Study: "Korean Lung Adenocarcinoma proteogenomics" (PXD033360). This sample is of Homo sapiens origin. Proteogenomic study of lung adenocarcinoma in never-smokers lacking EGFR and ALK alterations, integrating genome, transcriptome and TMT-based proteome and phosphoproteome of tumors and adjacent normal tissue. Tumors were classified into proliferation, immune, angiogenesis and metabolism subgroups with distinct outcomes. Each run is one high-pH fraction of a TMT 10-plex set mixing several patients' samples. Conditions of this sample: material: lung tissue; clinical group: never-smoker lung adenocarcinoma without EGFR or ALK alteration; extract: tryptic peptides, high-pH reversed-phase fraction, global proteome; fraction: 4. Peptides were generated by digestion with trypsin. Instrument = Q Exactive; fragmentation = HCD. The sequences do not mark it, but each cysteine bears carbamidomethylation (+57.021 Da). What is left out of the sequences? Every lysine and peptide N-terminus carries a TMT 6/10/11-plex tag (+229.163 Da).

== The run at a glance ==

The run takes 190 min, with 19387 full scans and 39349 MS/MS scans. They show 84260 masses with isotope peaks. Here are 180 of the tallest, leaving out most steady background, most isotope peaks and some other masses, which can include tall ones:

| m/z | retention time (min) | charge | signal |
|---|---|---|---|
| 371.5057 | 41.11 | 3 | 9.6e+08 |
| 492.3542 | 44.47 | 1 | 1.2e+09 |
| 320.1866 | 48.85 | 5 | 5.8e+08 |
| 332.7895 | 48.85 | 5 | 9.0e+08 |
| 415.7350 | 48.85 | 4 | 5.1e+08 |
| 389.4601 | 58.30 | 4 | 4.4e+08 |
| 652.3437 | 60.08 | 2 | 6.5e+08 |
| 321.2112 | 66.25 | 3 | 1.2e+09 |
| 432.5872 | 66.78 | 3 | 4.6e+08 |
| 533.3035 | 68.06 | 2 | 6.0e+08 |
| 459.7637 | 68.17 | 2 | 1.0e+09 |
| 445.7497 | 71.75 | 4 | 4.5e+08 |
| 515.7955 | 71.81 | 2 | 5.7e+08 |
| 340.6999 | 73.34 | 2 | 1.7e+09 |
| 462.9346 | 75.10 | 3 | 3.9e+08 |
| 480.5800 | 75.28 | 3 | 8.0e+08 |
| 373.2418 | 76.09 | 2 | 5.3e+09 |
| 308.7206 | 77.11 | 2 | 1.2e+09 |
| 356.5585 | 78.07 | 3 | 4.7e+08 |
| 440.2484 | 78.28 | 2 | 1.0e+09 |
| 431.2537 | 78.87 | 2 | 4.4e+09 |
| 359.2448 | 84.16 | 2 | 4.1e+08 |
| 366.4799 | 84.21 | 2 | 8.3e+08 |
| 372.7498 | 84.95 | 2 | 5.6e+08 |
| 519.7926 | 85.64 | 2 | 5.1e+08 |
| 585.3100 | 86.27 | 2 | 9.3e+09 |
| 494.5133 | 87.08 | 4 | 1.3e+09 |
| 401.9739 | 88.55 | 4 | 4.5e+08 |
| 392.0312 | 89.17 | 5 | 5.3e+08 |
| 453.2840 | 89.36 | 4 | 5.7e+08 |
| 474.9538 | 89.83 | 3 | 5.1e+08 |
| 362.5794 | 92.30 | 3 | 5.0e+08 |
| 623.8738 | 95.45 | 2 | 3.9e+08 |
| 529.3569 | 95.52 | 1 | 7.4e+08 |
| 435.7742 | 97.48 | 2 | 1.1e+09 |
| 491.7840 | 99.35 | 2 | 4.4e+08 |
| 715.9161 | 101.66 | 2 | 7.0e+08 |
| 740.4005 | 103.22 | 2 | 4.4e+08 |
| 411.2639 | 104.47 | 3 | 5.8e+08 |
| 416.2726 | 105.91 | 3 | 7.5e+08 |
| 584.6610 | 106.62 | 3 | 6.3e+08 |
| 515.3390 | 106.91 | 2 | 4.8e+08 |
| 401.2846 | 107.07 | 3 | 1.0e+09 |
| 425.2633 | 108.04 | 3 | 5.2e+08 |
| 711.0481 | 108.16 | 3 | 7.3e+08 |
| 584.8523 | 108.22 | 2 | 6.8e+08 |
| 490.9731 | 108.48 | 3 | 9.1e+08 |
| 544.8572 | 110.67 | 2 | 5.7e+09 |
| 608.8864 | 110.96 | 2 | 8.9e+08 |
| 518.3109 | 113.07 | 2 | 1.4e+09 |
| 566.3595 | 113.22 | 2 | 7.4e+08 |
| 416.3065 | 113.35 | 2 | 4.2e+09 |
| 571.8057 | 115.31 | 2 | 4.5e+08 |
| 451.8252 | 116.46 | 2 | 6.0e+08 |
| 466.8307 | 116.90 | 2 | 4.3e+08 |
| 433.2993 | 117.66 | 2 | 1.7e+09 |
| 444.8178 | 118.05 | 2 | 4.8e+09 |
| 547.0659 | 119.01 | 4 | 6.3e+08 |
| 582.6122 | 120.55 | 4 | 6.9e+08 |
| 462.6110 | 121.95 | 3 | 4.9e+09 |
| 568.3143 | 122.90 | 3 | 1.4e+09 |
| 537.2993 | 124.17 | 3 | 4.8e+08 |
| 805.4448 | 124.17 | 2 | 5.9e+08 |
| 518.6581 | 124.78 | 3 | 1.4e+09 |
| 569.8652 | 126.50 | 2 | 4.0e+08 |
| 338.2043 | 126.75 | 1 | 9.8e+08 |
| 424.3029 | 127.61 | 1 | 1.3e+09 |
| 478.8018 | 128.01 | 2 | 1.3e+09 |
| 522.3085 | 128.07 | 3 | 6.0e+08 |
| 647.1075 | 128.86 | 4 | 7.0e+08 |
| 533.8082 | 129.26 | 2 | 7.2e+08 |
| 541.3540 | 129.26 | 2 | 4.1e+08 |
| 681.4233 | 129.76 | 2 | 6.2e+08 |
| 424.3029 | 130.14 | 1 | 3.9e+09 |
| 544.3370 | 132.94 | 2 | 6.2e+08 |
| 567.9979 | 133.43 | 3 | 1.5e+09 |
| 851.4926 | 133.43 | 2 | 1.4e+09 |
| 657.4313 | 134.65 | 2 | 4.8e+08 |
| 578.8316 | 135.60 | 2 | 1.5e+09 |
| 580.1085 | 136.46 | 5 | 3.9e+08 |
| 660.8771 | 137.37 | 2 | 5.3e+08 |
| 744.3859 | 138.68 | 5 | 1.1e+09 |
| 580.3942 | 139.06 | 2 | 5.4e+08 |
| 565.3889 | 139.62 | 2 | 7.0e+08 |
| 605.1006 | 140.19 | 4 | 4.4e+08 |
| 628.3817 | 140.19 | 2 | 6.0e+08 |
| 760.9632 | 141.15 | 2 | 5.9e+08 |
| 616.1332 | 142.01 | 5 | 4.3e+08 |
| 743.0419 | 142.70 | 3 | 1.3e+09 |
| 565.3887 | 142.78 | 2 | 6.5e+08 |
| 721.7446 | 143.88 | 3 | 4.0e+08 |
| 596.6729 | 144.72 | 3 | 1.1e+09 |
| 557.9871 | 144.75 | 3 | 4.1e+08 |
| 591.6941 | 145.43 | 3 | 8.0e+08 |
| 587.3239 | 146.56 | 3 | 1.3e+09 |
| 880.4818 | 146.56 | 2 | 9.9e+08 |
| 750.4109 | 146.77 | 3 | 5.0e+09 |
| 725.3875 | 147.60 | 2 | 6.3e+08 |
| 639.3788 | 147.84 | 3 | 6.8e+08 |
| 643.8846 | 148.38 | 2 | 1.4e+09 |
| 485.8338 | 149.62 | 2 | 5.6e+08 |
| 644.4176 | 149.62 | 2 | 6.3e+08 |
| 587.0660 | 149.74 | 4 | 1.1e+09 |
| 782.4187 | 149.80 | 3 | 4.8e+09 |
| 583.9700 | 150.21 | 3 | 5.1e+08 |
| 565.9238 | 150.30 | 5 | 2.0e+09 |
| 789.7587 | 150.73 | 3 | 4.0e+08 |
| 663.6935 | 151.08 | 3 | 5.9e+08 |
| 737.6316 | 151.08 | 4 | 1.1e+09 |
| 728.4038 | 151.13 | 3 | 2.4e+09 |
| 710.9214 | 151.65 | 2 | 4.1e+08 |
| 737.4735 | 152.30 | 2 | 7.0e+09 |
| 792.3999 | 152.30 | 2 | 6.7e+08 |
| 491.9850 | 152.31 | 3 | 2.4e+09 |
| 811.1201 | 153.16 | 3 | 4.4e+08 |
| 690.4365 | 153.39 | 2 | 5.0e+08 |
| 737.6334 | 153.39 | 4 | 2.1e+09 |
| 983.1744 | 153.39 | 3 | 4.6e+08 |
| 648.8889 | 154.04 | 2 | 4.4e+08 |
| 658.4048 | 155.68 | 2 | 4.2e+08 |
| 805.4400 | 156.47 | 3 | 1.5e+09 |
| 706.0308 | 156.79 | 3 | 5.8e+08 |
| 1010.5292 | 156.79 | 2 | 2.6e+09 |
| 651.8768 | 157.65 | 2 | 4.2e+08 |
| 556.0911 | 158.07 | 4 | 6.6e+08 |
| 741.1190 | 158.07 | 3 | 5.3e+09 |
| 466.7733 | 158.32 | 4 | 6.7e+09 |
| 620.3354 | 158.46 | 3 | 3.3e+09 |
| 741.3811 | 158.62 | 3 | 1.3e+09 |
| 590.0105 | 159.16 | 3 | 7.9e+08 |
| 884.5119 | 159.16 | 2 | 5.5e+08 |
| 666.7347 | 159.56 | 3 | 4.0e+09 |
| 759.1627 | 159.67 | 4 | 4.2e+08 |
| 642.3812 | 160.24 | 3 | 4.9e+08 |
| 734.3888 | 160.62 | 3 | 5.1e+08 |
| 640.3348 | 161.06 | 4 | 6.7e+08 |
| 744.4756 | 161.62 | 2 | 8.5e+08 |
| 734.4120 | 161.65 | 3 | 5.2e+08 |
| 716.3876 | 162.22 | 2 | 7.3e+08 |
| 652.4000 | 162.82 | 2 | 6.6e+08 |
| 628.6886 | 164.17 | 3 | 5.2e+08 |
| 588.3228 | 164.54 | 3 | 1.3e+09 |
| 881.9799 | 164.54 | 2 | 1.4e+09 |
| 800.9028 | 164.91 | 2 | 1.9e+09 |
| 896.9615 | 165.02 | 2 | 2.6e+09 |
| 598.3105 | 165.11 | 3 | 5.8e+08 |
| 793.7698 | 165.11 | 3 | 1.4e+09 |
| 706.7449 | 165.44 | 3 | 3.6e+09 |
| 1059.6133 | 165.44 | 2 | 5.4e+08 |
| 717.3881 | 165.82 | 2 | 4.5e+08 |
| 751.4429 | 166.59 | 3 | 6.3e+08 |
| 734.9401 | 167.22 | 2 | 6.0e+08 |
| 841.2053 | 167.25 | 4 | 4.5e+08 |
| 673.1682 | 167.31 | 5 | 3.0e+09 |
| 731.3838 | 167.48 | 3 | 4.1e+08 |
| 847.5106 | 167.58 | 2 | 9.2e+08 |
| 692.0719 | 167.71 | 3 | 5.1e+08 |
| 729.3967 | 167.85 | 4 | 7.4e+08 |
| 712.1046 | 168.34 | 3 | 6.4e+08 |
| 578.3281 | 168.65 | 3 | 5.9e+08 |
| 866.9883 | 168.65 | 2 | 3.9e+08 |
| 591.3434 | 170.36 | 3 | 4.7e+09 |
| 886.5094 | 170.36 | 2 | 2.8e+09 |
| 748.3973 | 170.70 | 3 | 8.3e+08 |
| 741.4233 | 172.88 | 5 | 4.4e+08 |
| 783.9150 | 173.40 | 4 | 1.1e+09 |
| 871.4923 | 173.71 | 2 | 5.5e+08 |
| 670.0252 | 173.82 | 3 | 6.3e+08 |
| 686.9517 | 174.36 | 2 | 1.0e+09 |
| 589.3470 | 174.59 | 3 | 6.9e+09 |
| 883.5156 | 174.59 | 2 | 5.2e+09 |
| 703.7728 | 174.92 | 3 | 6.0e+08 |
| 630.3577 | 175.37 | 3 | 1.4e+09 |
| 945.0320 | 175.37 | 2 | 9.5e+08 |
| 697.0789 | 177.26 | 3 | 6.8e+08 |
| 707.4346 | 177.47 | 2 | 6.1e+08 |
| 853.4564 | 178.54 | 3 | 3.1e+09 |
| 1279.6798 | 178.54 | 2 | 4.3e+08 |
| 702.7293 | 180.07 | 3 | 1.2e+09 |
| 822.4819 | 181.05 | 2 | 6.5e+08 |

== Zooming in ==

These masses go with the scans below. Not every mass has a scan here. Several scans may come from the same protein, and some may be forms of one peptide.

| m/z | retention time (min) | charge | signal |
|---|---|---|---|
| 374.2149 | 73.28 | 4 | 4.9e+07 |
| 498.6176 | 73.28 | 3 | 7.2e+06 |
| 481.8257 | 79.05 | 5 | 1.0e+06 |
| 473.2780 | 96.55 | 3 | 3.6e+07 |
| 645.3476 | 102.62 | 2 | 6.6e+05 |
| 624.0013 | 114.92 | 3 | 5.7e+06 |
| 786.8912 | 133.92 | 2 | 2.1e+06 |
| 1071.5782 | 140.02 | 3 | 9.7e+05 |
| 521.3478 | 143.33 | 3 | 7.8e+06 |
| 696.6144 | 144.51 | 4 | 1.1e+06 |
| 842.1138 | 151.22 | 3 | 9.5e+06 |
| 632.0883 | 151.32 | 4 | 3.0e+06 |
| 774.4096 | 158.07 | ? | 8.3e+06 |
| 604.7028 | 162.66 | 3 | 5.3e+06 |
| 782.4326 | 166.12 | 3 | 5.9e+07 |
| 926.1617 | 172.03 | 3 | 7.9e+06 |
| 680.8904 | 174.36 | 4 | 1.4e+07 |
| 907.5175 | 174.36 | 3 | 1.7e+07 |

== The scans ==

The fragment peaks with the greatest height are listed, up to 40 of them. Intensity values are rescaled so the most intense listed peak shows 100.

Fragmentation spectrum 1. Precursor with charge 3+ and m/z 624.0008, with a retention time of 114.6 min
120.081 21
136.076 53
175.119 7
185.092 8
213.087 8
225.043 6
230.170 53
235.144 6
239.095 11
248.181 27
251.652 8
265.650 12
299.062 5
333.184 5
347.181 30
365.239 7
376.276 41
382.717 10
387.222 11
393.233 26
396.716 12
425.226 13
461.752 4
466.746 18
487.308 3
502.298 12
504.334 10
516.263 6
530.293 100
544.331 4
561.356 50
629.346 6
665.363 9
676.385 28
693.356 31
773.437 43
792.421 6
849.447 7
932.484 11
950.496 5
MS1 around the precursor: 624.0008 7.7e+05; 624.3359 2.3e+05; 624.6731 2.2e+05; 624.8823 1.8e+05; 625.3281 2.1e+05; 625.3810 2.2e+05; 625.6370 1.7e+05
Explained peaks: y1 376.276; y2 504.334; y3 561.356; y4 676.385; y5 773.437; y5(2+) 387.222; b1 393.233; b2 530.293; b2(2+) 265.650; b3 693.356; b3(2+) 347.181; b4 792.421; b4(2+) 396.716; b5 849.447; b5(2+) 425.226; b6 950.496; y2-NH3 487.308; y3-NH3 544.331; b6-H2O 932.484; b6-H2O(2+) 466.746; a1 365.239; a2 502.298; a3 665.363; internal PD-CO 185.092; internal PD 213.087; imm. F 120.081; imm. Y 136.076; whole tag 230.170
Top hit: YHYVGTFPDGQK
Conf.: 0.99
Lower-ranked matches: none close
Protein: Peptidyl-prolyl cis-trans isomerase FKBP9 (FKBP9, O95302)

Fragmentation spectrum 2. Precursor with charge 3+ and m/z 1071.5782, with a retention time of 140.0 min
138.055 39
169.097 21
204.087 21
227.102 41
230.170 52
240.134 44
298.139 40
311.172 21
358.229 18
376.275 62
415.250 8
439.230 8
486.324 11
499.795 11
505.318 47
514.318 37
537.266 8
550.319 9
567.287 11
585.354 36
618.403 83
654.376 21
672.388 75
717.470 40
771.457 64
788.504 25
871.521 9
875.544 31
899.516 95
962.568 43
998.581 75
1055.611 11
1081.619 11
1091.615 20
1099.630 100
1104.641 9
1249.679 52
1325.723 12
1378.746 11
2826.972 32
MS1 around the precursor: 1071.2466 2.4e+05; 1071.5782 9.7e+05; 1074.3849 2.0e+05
Explained peaks: y1 376.275; y2 505.318; y3 618.403; y4 717.470; y5 788.504; y6 875.544; y7 962.568; y8 1091.615; y10 1249.679; b1 358.229; b2 415.250; b3 514.318; b4 585.354; b5 672.388; b6 771.457; b7 899.516; b8 998.581; b9 1099.630; b11 1325.723; b5-H2O 654.376; b9-H2O 1081.619; b12-H2O 1378.746; a3 486.324; a7 871.521; internal AP 169.097; internal PE 227.102; internal APA 240.134; internal PEA 298.139; internal APAA 311.172; internal PAAAQ 439.230; internal PEAPAA 537.266; internal PAAAQQ 567.287; whole tag 230.170
Top hit: QGVASVQVTPEAPAAAQQGTESSAVLEK with an M+1 precursor
Conf.: 0.98
Lower-ranked matches: none close
Protein: Transforming acidic coiled-coil-containing protein 2 (TACC2, O95359)

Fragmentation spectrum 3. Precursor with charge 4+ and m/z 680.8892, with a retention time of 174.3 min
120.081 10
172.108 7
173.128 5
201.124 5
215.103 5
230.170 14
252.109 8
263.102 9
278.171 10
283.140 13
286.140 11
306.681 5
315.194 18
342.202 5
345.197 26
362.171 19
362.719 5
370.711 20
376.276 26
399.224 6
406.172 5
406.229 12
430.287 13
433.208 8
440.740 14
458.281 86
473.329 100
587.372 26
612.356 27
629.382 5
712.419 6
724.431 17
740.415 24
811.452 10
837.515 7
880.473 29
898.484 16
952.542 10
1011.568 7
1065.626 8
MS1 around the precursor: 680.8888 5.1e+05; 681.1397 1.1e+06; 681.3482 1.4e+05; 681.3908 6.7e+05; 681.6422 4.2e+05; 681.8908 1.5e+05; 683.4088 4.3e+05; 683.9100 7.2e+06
Explained peaks: y1 376.276; y2 473.329; y3 587.372; y4 724.431; y4(2+) 362.719; y5 837.515; y6 952.542; y7 1065.626; b1 345.197; b2 458.281; b4 612.356; b5 740.415; b6 811.452; b7 898.484; b8 1011.568; b7-H2O 880.473; a2 430.287; a5 712.419; internal SL-CO 173.128; internal SL 201.124; internal DV 215.103; internal HN 252.109; internal FD 263.102; internal PGQ 283.140; internal DVA 286.140; internal LLD 342.202; internal VFD 362.171; internal DVAL 399.224; internal FDVA 433.208; imm. F 120.081; whole tag 230.170
Top hit: DIPGQASLVFDVALLDLHNPK
Conf.: 0.99
Lower-ranked matches: none close
Protein: Peptidyl-prolyl cis-trans isomerase FKBP9 (FKBP9, O95302)

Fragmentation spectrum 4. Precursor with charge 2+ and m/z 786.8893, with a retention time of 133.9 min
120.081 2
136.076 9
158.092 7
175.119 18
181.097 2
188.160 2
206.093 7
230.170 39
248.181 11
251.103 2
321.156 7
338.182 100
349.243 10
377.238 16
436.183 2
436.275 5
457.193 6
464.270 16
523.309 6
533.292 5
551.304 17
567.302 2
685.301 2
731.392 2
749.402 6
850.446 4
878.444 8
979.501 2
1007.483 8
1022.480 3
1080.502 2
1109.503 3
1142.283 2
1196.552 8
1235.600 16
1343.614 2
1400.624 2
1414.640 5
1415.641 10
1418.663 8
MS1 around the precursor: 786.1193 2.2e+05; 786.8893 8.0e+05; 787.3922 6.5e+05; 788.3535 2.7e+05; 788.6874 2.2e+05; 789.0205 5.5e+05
Explained peaks: y1 175.119; y2 338.182; y8 1022.480; y9 1109.503; y10 1196.552; b1 377.238; b2 464.270; b3 551.304; b5 749.402; b6 878.444; b7 1007.483; b9 1235.600; y1-NH3 158.092; y2-NH3 321.156; y3-NH3 436.183; b3-H2O 533.292; b5-H2O 731.392; a1 349.243; a2 436.275; a3 523.309; a6 850.446; internal PTEE 457.193; internal PTEELD 685.301; imm. F 120.081; imm. Y 136.076; whole tag 230.170
Top hit: FSSPTEELDYR
Conf.: 0.99
Lower-ranked matches: none close
Protein: Transforming acidic coiled-coil-containing protein 2 (TACC2, O95359)

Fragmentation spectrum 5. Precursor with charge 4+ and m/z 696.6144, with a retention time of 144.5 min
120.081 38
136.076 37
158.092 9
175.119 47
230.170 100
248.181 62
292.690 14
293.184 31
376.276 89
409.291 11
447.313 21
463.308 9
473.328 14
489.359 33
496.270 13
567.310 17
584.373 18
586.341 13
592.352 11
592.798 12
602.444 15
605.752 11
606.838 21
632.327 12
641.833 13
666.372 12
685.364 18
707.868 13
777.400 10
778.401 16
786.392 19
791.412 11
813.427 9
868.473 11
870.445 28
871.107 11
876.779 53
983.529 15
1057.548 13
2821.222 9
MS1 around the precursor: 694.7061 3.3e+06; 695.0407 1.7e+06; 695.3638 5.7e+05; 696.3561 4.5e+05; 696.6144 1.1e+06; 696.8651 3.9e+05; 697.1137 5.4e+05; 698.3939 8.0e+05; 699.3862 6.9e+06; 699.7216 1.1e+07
Explained peaks: y1 175.119; y6 813.427; y7 870.445; y8 983.529; y11(2+) 685.364; y13(2+) 786.392; b6(2+) 606.838; b8(2+) 707.868; b16(3+) 778.401; y1-NH3 158.092; b7-NH3(2+) 641.833; b9-NH3(2+) 777.400; imm. F 120.081; imm. Y 136.076; whole tag 230.170
Top hit: FAEKYDSDRTELGFTNYIR
Conf.: 0.90
Lower-ranked matches: none close
Protein: Protein disulfide-isomerase A5 (PDIA5, Q14554)

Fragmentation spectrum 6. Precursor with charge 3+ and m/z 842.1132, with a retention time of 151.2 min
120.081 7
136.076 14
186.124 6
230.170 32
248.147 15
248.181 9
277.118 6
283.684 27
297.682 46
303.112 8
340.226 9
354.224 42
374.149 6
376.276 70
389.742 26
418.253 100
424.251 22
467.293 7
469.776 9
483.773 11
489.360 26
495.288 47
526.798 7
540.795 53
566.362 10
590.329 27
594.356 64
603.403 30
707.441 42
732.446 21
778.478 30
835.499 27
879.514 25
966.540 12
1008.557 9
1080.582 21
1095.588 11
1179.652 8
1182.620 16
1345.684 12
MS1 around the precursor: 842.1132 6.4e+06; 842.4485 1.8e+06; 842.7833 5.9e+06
Explained peaks: y1 376.276; y2 489.360; y3 603.403; y4 732.446; y5 879.514; y6 1008.557; y7 1095.588; y8 1182.620; y9 1345.684; b2 424.251; b3 495.288; b3(2+) 248.147; b4 594.356; b4(2+) 297.682; b5 707.441; b5(2+) 354.224; b6 778.478; b6(2+) 389.742; b7 835.499; b7(2+) 418.253; b8 966.540; b8(2+) 483.773; b9 1080.582; b9(2+) 540.795; b10 1179.652; b10(2+) 590.329; a3 467.293; a4 566.362; internal EF 277.118; internal GMN 303.112; internal AGMN 374.149; imm. F 120.081; imm. Y 136.076; whole tag 230.170
Top hit: GHAVLAGMNVYSSEFENIK
Conf.: 0.99
Lower-ranked matches: none close
Protein: Protein disulfide-isomerase A5 (PDIA5, Q14554)

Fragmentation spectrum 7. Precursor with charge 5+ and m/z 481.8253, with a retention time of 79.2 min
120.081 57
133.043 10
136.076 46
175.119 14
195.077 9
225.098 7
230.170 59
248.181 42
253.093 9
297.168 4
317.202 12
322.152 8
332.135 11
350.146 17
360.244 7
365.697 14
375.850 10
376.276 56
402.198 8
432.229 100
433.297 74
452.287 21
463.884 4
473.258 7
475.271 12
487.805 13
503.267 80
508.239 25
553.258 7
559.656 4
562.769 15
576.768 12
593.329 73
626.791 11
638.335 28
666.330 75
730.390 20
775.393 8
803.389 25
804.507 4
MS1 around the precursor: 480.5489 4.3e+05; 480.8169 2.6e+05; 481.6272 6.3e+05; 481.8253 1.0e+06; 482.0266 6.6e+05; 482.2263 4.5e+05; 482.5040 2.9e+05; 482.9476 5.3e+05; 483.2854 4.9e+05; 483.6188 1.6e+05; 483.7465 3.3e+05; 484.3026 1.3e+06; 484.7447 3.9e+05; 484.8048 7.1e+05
Explained peaks: y1 376.276; y2 433.297; y3 593.329; y3(2+) 297.168; y4 730.390; y4(2+) 365.697; y7(2+) 553.258; y8(2+) 626.791; y9(3+) 463.884; b1 317.202; b2 432.229; b3 503.267; b4 666.330; b5 803.389; b5(2+) 402.198; b7(2+) 508.239; b8(2+) 576.768; a3 475.271; a4 638.335; a5 775.393; internal DH-CO 225.098; internal DH 253.093; internal HPD 350.146; imm. F 120.081; imm. C(cam) 133.043; imm. Y 136.076; whole tag 230.170
Top hit: SDAYHPDHFNCTHCGK with an M+1 precursor
Conf.: 0.99
Lower-ranked matches: none close
Protein: LIM and senescent cell antigen-like-containing domain protein 2 (LIMS2, Q7Z4I7)

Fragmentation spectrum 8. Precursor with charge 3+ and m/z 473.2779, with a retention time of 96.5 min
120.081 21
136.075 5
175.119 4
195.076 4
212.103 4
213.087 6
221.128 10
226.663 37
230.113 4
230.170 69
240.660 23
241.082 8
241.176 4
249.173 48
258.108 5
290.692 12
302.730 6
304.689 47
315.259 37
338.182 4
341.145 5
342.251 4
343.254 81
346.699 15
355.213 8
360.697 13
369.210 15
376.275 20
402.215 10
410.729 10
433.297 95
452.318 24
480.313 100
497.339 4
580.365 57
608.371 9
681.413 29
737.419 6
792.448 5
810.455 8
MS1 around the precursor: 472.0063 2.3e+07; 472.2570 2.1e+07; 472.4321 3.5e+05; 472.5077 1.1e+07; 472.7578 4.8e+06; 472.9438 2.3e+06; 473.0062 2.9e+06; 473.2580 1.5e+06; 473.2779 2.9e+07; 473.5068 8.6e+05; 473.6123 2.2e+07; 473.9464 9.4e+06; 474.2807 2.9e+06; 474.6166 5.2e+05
Explained peaks: y1 376.275; y2 433.297; y3 580.365; y4 681.413; y5 810.455; b1 343.254; b2 480.313; b2(2+) 240.660; b3 608.371; b3(2+) 304.689; b4 737.419; b4(2+) 369.210; y5-H2O 792.448; b4-NH3(2+) 360.697; b5-H2O(2+) 410.729; a1 315.259; a2 452.318; internal QE-CO 230.113; internal QE 258.108; imm. F 120.081; whole tag 230.170
Top hit: IHQETFGK
Conf.: 0.99
Lower-ranked matches: none close
Protein: Splicing factor 3B subunit 3 (SF3B3, Q15393)

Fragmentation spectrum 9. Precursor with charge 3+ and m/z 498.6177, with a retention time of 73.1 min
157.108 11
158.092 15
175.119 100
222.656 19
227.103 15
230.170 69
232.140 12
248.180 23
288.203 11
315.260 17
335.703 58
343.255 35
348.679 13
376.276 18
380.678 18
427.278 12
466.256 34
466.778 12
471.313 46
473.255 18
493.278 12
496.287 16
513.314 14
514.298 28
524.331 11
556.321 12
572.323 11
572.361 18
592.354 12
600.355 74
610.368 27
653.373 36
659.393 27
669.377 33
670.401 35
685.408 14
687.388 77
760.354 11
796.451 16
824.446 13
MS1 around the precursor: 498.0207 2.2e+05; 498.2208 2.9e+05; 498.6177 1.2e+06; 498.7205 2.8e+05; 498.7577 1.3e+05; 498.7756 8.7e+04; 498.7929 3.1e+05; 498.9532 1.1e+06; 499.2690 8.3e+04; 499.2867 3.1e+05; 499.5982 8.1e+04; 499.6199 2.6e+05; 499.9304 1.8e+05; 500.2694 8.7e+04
Explained peaks: y1 175.119; y3(2+) 222.656; y5 670.401; y5(2+) 335.703; b1 343.255; b2 471.313; b3 600.355; b4 687.388; b5 824.446; y1-H2O 157.108; y1-NH3 158.092; y3-NH3 427.278; y4-NH3 556.321; y5-NH3 653.373; b4-H2O 669.377; a1 315.260; a3 572.361; a4 659.393; a5 796.451; internal PE 227.103; internal PELR 496.287; whole tag 230.170
Top hit: IQESHPELRR
Conf.: 0.99
Lower-ranked matches: none close
Protein: Sideroflexin-1 (SFXN1, Q9H9B4)

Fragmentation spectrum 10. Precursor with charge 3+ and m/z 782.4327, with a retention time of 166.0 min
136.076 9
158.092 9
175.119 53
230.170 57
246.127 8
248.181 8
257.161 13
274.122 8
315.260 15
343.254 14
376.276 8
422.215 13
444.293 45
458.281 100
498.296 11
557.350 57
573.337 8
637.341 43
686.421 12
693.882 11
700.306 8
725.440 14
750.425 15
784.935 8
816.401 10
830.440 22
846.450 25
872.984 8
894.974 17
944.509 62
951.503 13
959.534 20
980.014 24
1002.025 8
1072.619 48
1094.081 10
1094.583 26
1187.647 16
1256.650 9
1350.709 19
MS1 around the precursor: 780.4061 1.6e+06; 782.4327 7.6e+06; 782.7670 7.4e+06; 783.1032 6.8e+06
Explained peaks: y1 175.119; y4 444.293; y5 573.337; y6 686.421; y7 846.450; y8 959.534; y9 1072.619; y10 1187.647; y11 1350.709; y15(2+) 894.974; y16(2+) 944.509; y17(2+) 1002.025; b1 343.254; b2 458.281; b3 557.350; b5 725.440; b7(2+) 498.296; b9(2+) 637.341; b10(2+) 693.882; b11(2+) 750.425; b12(2+) 830.440; b14(2+) 951.503; b15(2+) 980.014; y1-NH3 158.092; y2-NH3 257.161; b9-NH3 1256.650; a1 315.260; internal LC-CO 246.127; internal LC 274.122; imm. Y 136.076; whole tag 230.170
Top hit: IDVPANRYDLLCLEGLVR
Conf.: 0.99
Lower-ranked matches: none close
Protein: Phenylalanine--tRNA ligase beta subunit (FARSB, Q9NSD9)

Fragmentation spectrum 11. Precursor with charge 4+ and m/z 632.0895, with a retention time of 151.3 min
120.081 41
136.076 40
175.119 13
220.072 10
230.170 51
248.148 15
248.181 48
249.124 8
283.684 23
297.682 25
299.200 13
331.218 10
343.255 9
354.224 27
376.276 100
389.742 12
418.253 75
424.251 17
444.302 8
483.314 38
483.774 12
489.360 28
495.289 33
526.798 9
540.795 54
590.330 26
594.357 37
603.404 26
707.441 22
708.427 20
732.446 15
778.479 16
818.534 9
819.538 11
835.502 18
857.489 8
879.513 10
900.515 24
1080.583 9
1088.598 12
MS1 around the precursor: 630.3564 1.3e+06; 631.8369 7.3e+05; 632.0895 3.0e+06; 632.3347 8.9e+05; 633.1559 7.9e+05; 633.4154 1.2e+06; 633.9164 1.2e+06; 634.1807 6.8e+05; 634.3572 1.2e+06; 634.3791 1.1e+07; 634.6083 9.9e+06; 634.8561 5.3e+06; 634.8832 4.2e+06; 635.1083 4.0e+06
Explained peaks: y1 376.276; y2 489.360; y3 603.404; y4 732.446; y5 879.513; b2 424.251; b3 495.289; b3(2+) 248.148; b4 594.357; b4(2+) 297.682; b5 707.441; b5(2+) 354.224; b6 778.479; b6(2+) 389.742; b7 835.502; b7(2+) 418.253; b8(2+) 483.774; b9 1080.583; b9(2+) 540.795; b10(2+) 590.330; imm. F 120.081; imm. Y 136.076; whole tag 230.170
Top hit: GHAVLAGMNVYSSEFENIK with an M+1 precursor
Conf.: 0.99
Lower-ranked matches: none close
Protein: Protein disulfide-isomerase A5 (PDIA5, Q14554)

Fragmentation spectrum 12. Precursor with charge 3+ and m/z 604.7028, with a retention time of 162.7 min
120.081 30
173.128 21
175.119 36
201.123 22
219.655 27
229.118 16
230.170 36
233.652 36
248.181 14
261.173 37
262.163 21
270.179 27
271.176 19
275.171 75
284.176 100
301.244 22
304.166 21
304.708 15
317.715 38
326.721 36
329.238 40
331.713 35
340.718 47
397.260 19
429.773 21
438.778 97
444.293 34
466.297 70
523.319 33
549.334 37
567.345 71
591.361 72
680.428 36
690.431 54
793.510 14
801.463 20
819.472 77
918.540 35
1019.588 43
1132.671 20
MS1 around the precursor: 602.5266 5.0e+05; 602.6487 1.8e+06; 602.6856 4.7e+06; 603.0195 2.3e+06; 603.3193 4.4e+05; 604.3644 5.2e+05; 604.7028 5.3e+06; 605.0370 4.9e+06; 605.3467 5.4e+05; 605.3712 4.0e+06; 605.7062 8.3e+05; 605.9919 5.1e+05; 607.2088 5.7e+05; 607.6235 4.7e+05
Explained peaks: y1 175.119; y4 444.293; y5 591.361; y6 690.431; y7 819.472; y8 918.540; y9 1019.588; y10 1132.671; b1 329.238; b2 466.297; b2(2+) 233.652; b3 567.345; b3(2+) 284.176; b4 680.428; b4(2+) 340.718; b5 793.510; b5(2+) 397.260; y2-NH3 271.176; y7-H2O 801.463; b3-H2O 549.334; b3-H2O(2+) 275.171; b4-H2O(2+) 331.713; b6-H2O(2+) 438.778; a1 301.244; internal TV-CO 173.128; internal TV 201.123; internal VE 229.118; internal GVI 270.179; internal VFG 304.166; imm. F 120.081; whole tag 230.170
Top hit: VHTLLTVEVFGVIR
Conf.: 0.99
Lower-ranked matches: none close
Protein: Splicing factor 3B subunit 3 (SF3B3, Q15393)

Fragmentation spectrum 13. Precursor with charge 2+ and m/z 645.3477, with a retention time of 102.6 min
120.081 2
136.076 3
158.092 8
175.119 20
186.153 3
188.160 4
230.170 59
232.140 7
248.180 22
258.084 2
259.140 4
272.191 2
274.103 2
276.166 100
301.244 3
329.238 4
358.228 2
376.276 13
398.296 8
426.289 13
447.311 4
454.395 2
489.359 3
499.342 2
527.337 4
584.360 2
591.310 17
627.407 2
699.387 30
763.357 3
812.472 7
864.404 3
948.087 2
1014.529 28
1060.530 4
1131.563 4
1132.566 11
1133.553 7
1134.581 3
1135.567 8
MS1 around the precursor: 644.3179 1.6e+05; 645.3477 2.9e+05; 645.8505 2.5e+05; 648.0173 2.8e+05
Explained peaks: y1 175.119; y2 276.166; y5 591.310; y7 763.357; y8 864.404; b2 426.289; b3 527.337; b4 584.360; b5 699.387; b6 812.472; b8 1014.529; y1-NH3 158.092; y2-NH3 259.140; a2 398.296; a3 499.342; internal TGD 274.103; whole tag 230.170
Top hit: PVTGDLSDTR
Conf.: 0.99
Lower-ranked matches: none close
Protein: Splicing factor 3B subunit 3 (SF3B3, Q15393)

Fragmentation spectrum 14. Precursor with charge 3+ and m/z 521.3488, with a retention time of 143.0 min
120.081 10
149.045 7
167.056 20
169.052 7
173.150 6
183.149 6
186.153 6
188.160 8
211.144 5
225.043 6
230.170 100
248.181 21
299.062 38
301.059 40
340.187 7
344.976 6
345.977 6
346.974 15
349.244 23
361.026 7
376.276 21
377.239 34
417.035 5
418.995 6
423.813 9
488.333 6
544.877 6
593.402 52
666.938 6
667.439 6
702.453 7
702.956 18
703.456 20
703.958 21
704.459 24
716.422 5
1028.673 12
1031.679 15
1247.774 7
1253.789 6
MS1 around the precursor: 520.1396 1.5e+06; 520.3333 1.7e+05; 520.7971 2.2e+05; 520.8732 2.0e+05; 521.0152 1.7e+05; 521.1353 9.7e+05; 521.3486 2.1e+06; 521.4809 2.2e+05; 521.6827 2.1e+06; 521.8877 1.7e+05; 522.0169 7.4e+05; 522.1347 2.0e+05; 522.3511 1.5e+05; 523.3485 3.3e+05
Explained peaks: y1 376.276; y3(2+) 423.813; y4(2+) 488.333; y5(2+) 544.877; y6(2+) 593.402; b1 377.239; b4 716.422; a1 349.244; internal PLE 340.187; imm. F 120.081; whole tag 230.170
Top hit: FPLELKK
Conf.: 0.50
Lower-ranked matches: FPLEIKK (prob. 0.50)
Protein: LIM and senescent cell antigen-like-containing domain protein 2 (LIMS2, Q7Z4I7) (or a close relative)

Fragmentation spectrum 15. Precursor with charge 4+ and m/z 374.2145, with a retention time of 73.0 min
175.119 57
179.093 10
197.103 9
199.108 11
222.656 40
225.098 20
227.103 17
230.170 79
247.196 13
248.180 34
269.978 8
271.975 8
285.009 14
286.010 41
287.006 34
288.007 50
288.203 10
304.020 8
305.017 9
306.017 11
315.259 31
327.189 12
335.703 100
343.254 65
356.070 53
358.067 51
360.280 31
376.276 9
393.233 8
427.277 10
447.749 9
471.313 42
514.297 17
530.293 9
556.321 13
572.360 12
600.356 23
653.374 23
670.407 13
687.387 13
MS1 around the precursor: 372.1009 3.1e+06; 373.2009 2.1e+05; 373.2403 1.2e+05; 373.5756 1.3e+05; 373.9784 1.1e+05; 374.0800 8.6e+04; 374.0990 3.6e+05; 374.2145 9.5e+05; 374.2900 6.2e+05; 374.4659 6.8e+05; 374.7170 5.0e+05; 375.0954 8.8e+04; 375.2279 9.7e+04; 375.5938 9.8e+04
Same neutral mass as scan 9, in a different charge state and at about the same time. Recurring here: scan 9's b1, b2, b3, b4, y1, y3(2+) and y5(2+).
Explained peaks: y1 175.119; y3(2+) 222.656; y5(2+) 335.703; y7(2+) 447.749; b1 343.254; b2 471.313; b3 600.356; b4 687.387; y3-NH3 427.277; y4-NH3 556.321; y5-NH3 653.374; y5-NH3(2+) 327.189; a1 315.259; a3 572.360; internal SH-CO 197.103; internal PE-CO 199.108; internal SH 225.098; internal PE 227.103; whole tag 230.170
Top hit: IQESHPELRR
Conf.: 0.99
Lower-ranked matches: none close
Protein: Sideroflexin-1 (SFXN1, Q9H9B4)

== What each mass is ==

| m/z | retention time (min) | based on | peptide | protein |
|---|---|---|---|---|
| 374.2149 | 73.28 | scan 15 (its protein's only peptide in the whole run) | IQESHPELRR | SFXN1 (rests on one peptide) |
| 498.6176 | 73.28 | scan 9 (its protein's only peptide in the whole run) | IQESHPELRR | SFXN1 (rests on one peptide) |
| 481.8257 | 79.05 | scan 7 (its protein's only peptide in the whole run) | SDAYHPDHFNCTHCGK with an M+1 precursor | LIMS2 (rests on one peptide) |
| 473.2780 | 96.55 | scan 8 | IHQETFGK | SF3B3 |
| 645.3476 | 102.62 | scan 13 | PVTGDLSDTR | SF3B3 |
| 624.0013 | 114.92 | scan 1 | YHYVGTFPDGQK | FKBP9 |
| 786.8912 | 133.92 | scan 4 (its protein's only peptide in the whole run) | FSSPTEELDYR | TACC2 (rests on one peptide) |
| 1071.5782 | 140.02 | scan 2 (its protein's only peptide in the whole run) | QGVASVQVTPEAPAAAQQGTESSAVLEK with an M+1 precursor | TACC2 (rests on one peptide) |
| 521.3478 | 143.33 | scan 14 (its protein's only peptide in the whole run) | FPLELKK (I or L uncertain) | LIMS2 (or a close relative) (rests on one peptide) |
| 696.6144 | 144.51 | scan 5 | FAEKYDSDRTELGFTNYIR | PDIA5 |
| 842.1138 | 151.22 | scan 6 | GHAVLAGMNVYSSEFENIK | PDIA5 |
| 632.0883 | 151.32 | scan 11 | GHAVLAGMNVYSSEFENIK with an M+1 precursor | PDIA5 |
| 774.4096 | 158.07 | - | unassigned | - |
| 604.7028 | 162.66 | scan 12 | VHTLLTVEVFGVIR | SF3B3 |
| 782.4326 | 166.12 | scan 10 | IDVPANRYDLLCLEGLVR | FARSB |
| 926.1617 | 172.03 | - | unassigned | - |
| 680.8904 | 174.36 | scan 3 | DIPGQASLVFDVALLDLHNPK | FKBP9 |
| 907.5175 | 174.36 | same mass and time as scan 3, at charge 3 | DIPGQASLVFDVALLDLHNPK | FKBP9 |

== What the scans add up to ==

- Scans 1 and 3: 2 peptides of Peptidyl-prolyl cis-trans isomerase FKBP9 (FKBP9, O95302). These scans cover residues 59-70 and 237-257 of its 570 residues.
- Scans 2 and 4: 2 peptides of Transforming acidic coiled-coil-containing protein 2 (TACC2, O95359). These scans cover residues 241-268 and 2510-2520 of its 2948 residues.
- Scans 5, 6 and 11: 2 peptides of Protein disulfide-isomerase A5 (PDIA5, Q14554). These scans cover residues 201-219 and 484-502 of its 519 residues.
- Scans 7 and 14: 2 peptides of LIM and senescent cell antigen-like-containing domain protein 2 (LIMS2, Q7Z4I7). These scans cover residues 156-171 and 312-318 of its 341 residues. 1 of the peptides could also come from a close relative.
- Scans 8, 12 and 13: 3 peptides of Splicing factor 3B subunit 3 (SF3B3, Q15393). These scans cover residues 50-63, 102-109 and 681-690 of its 1217 residues.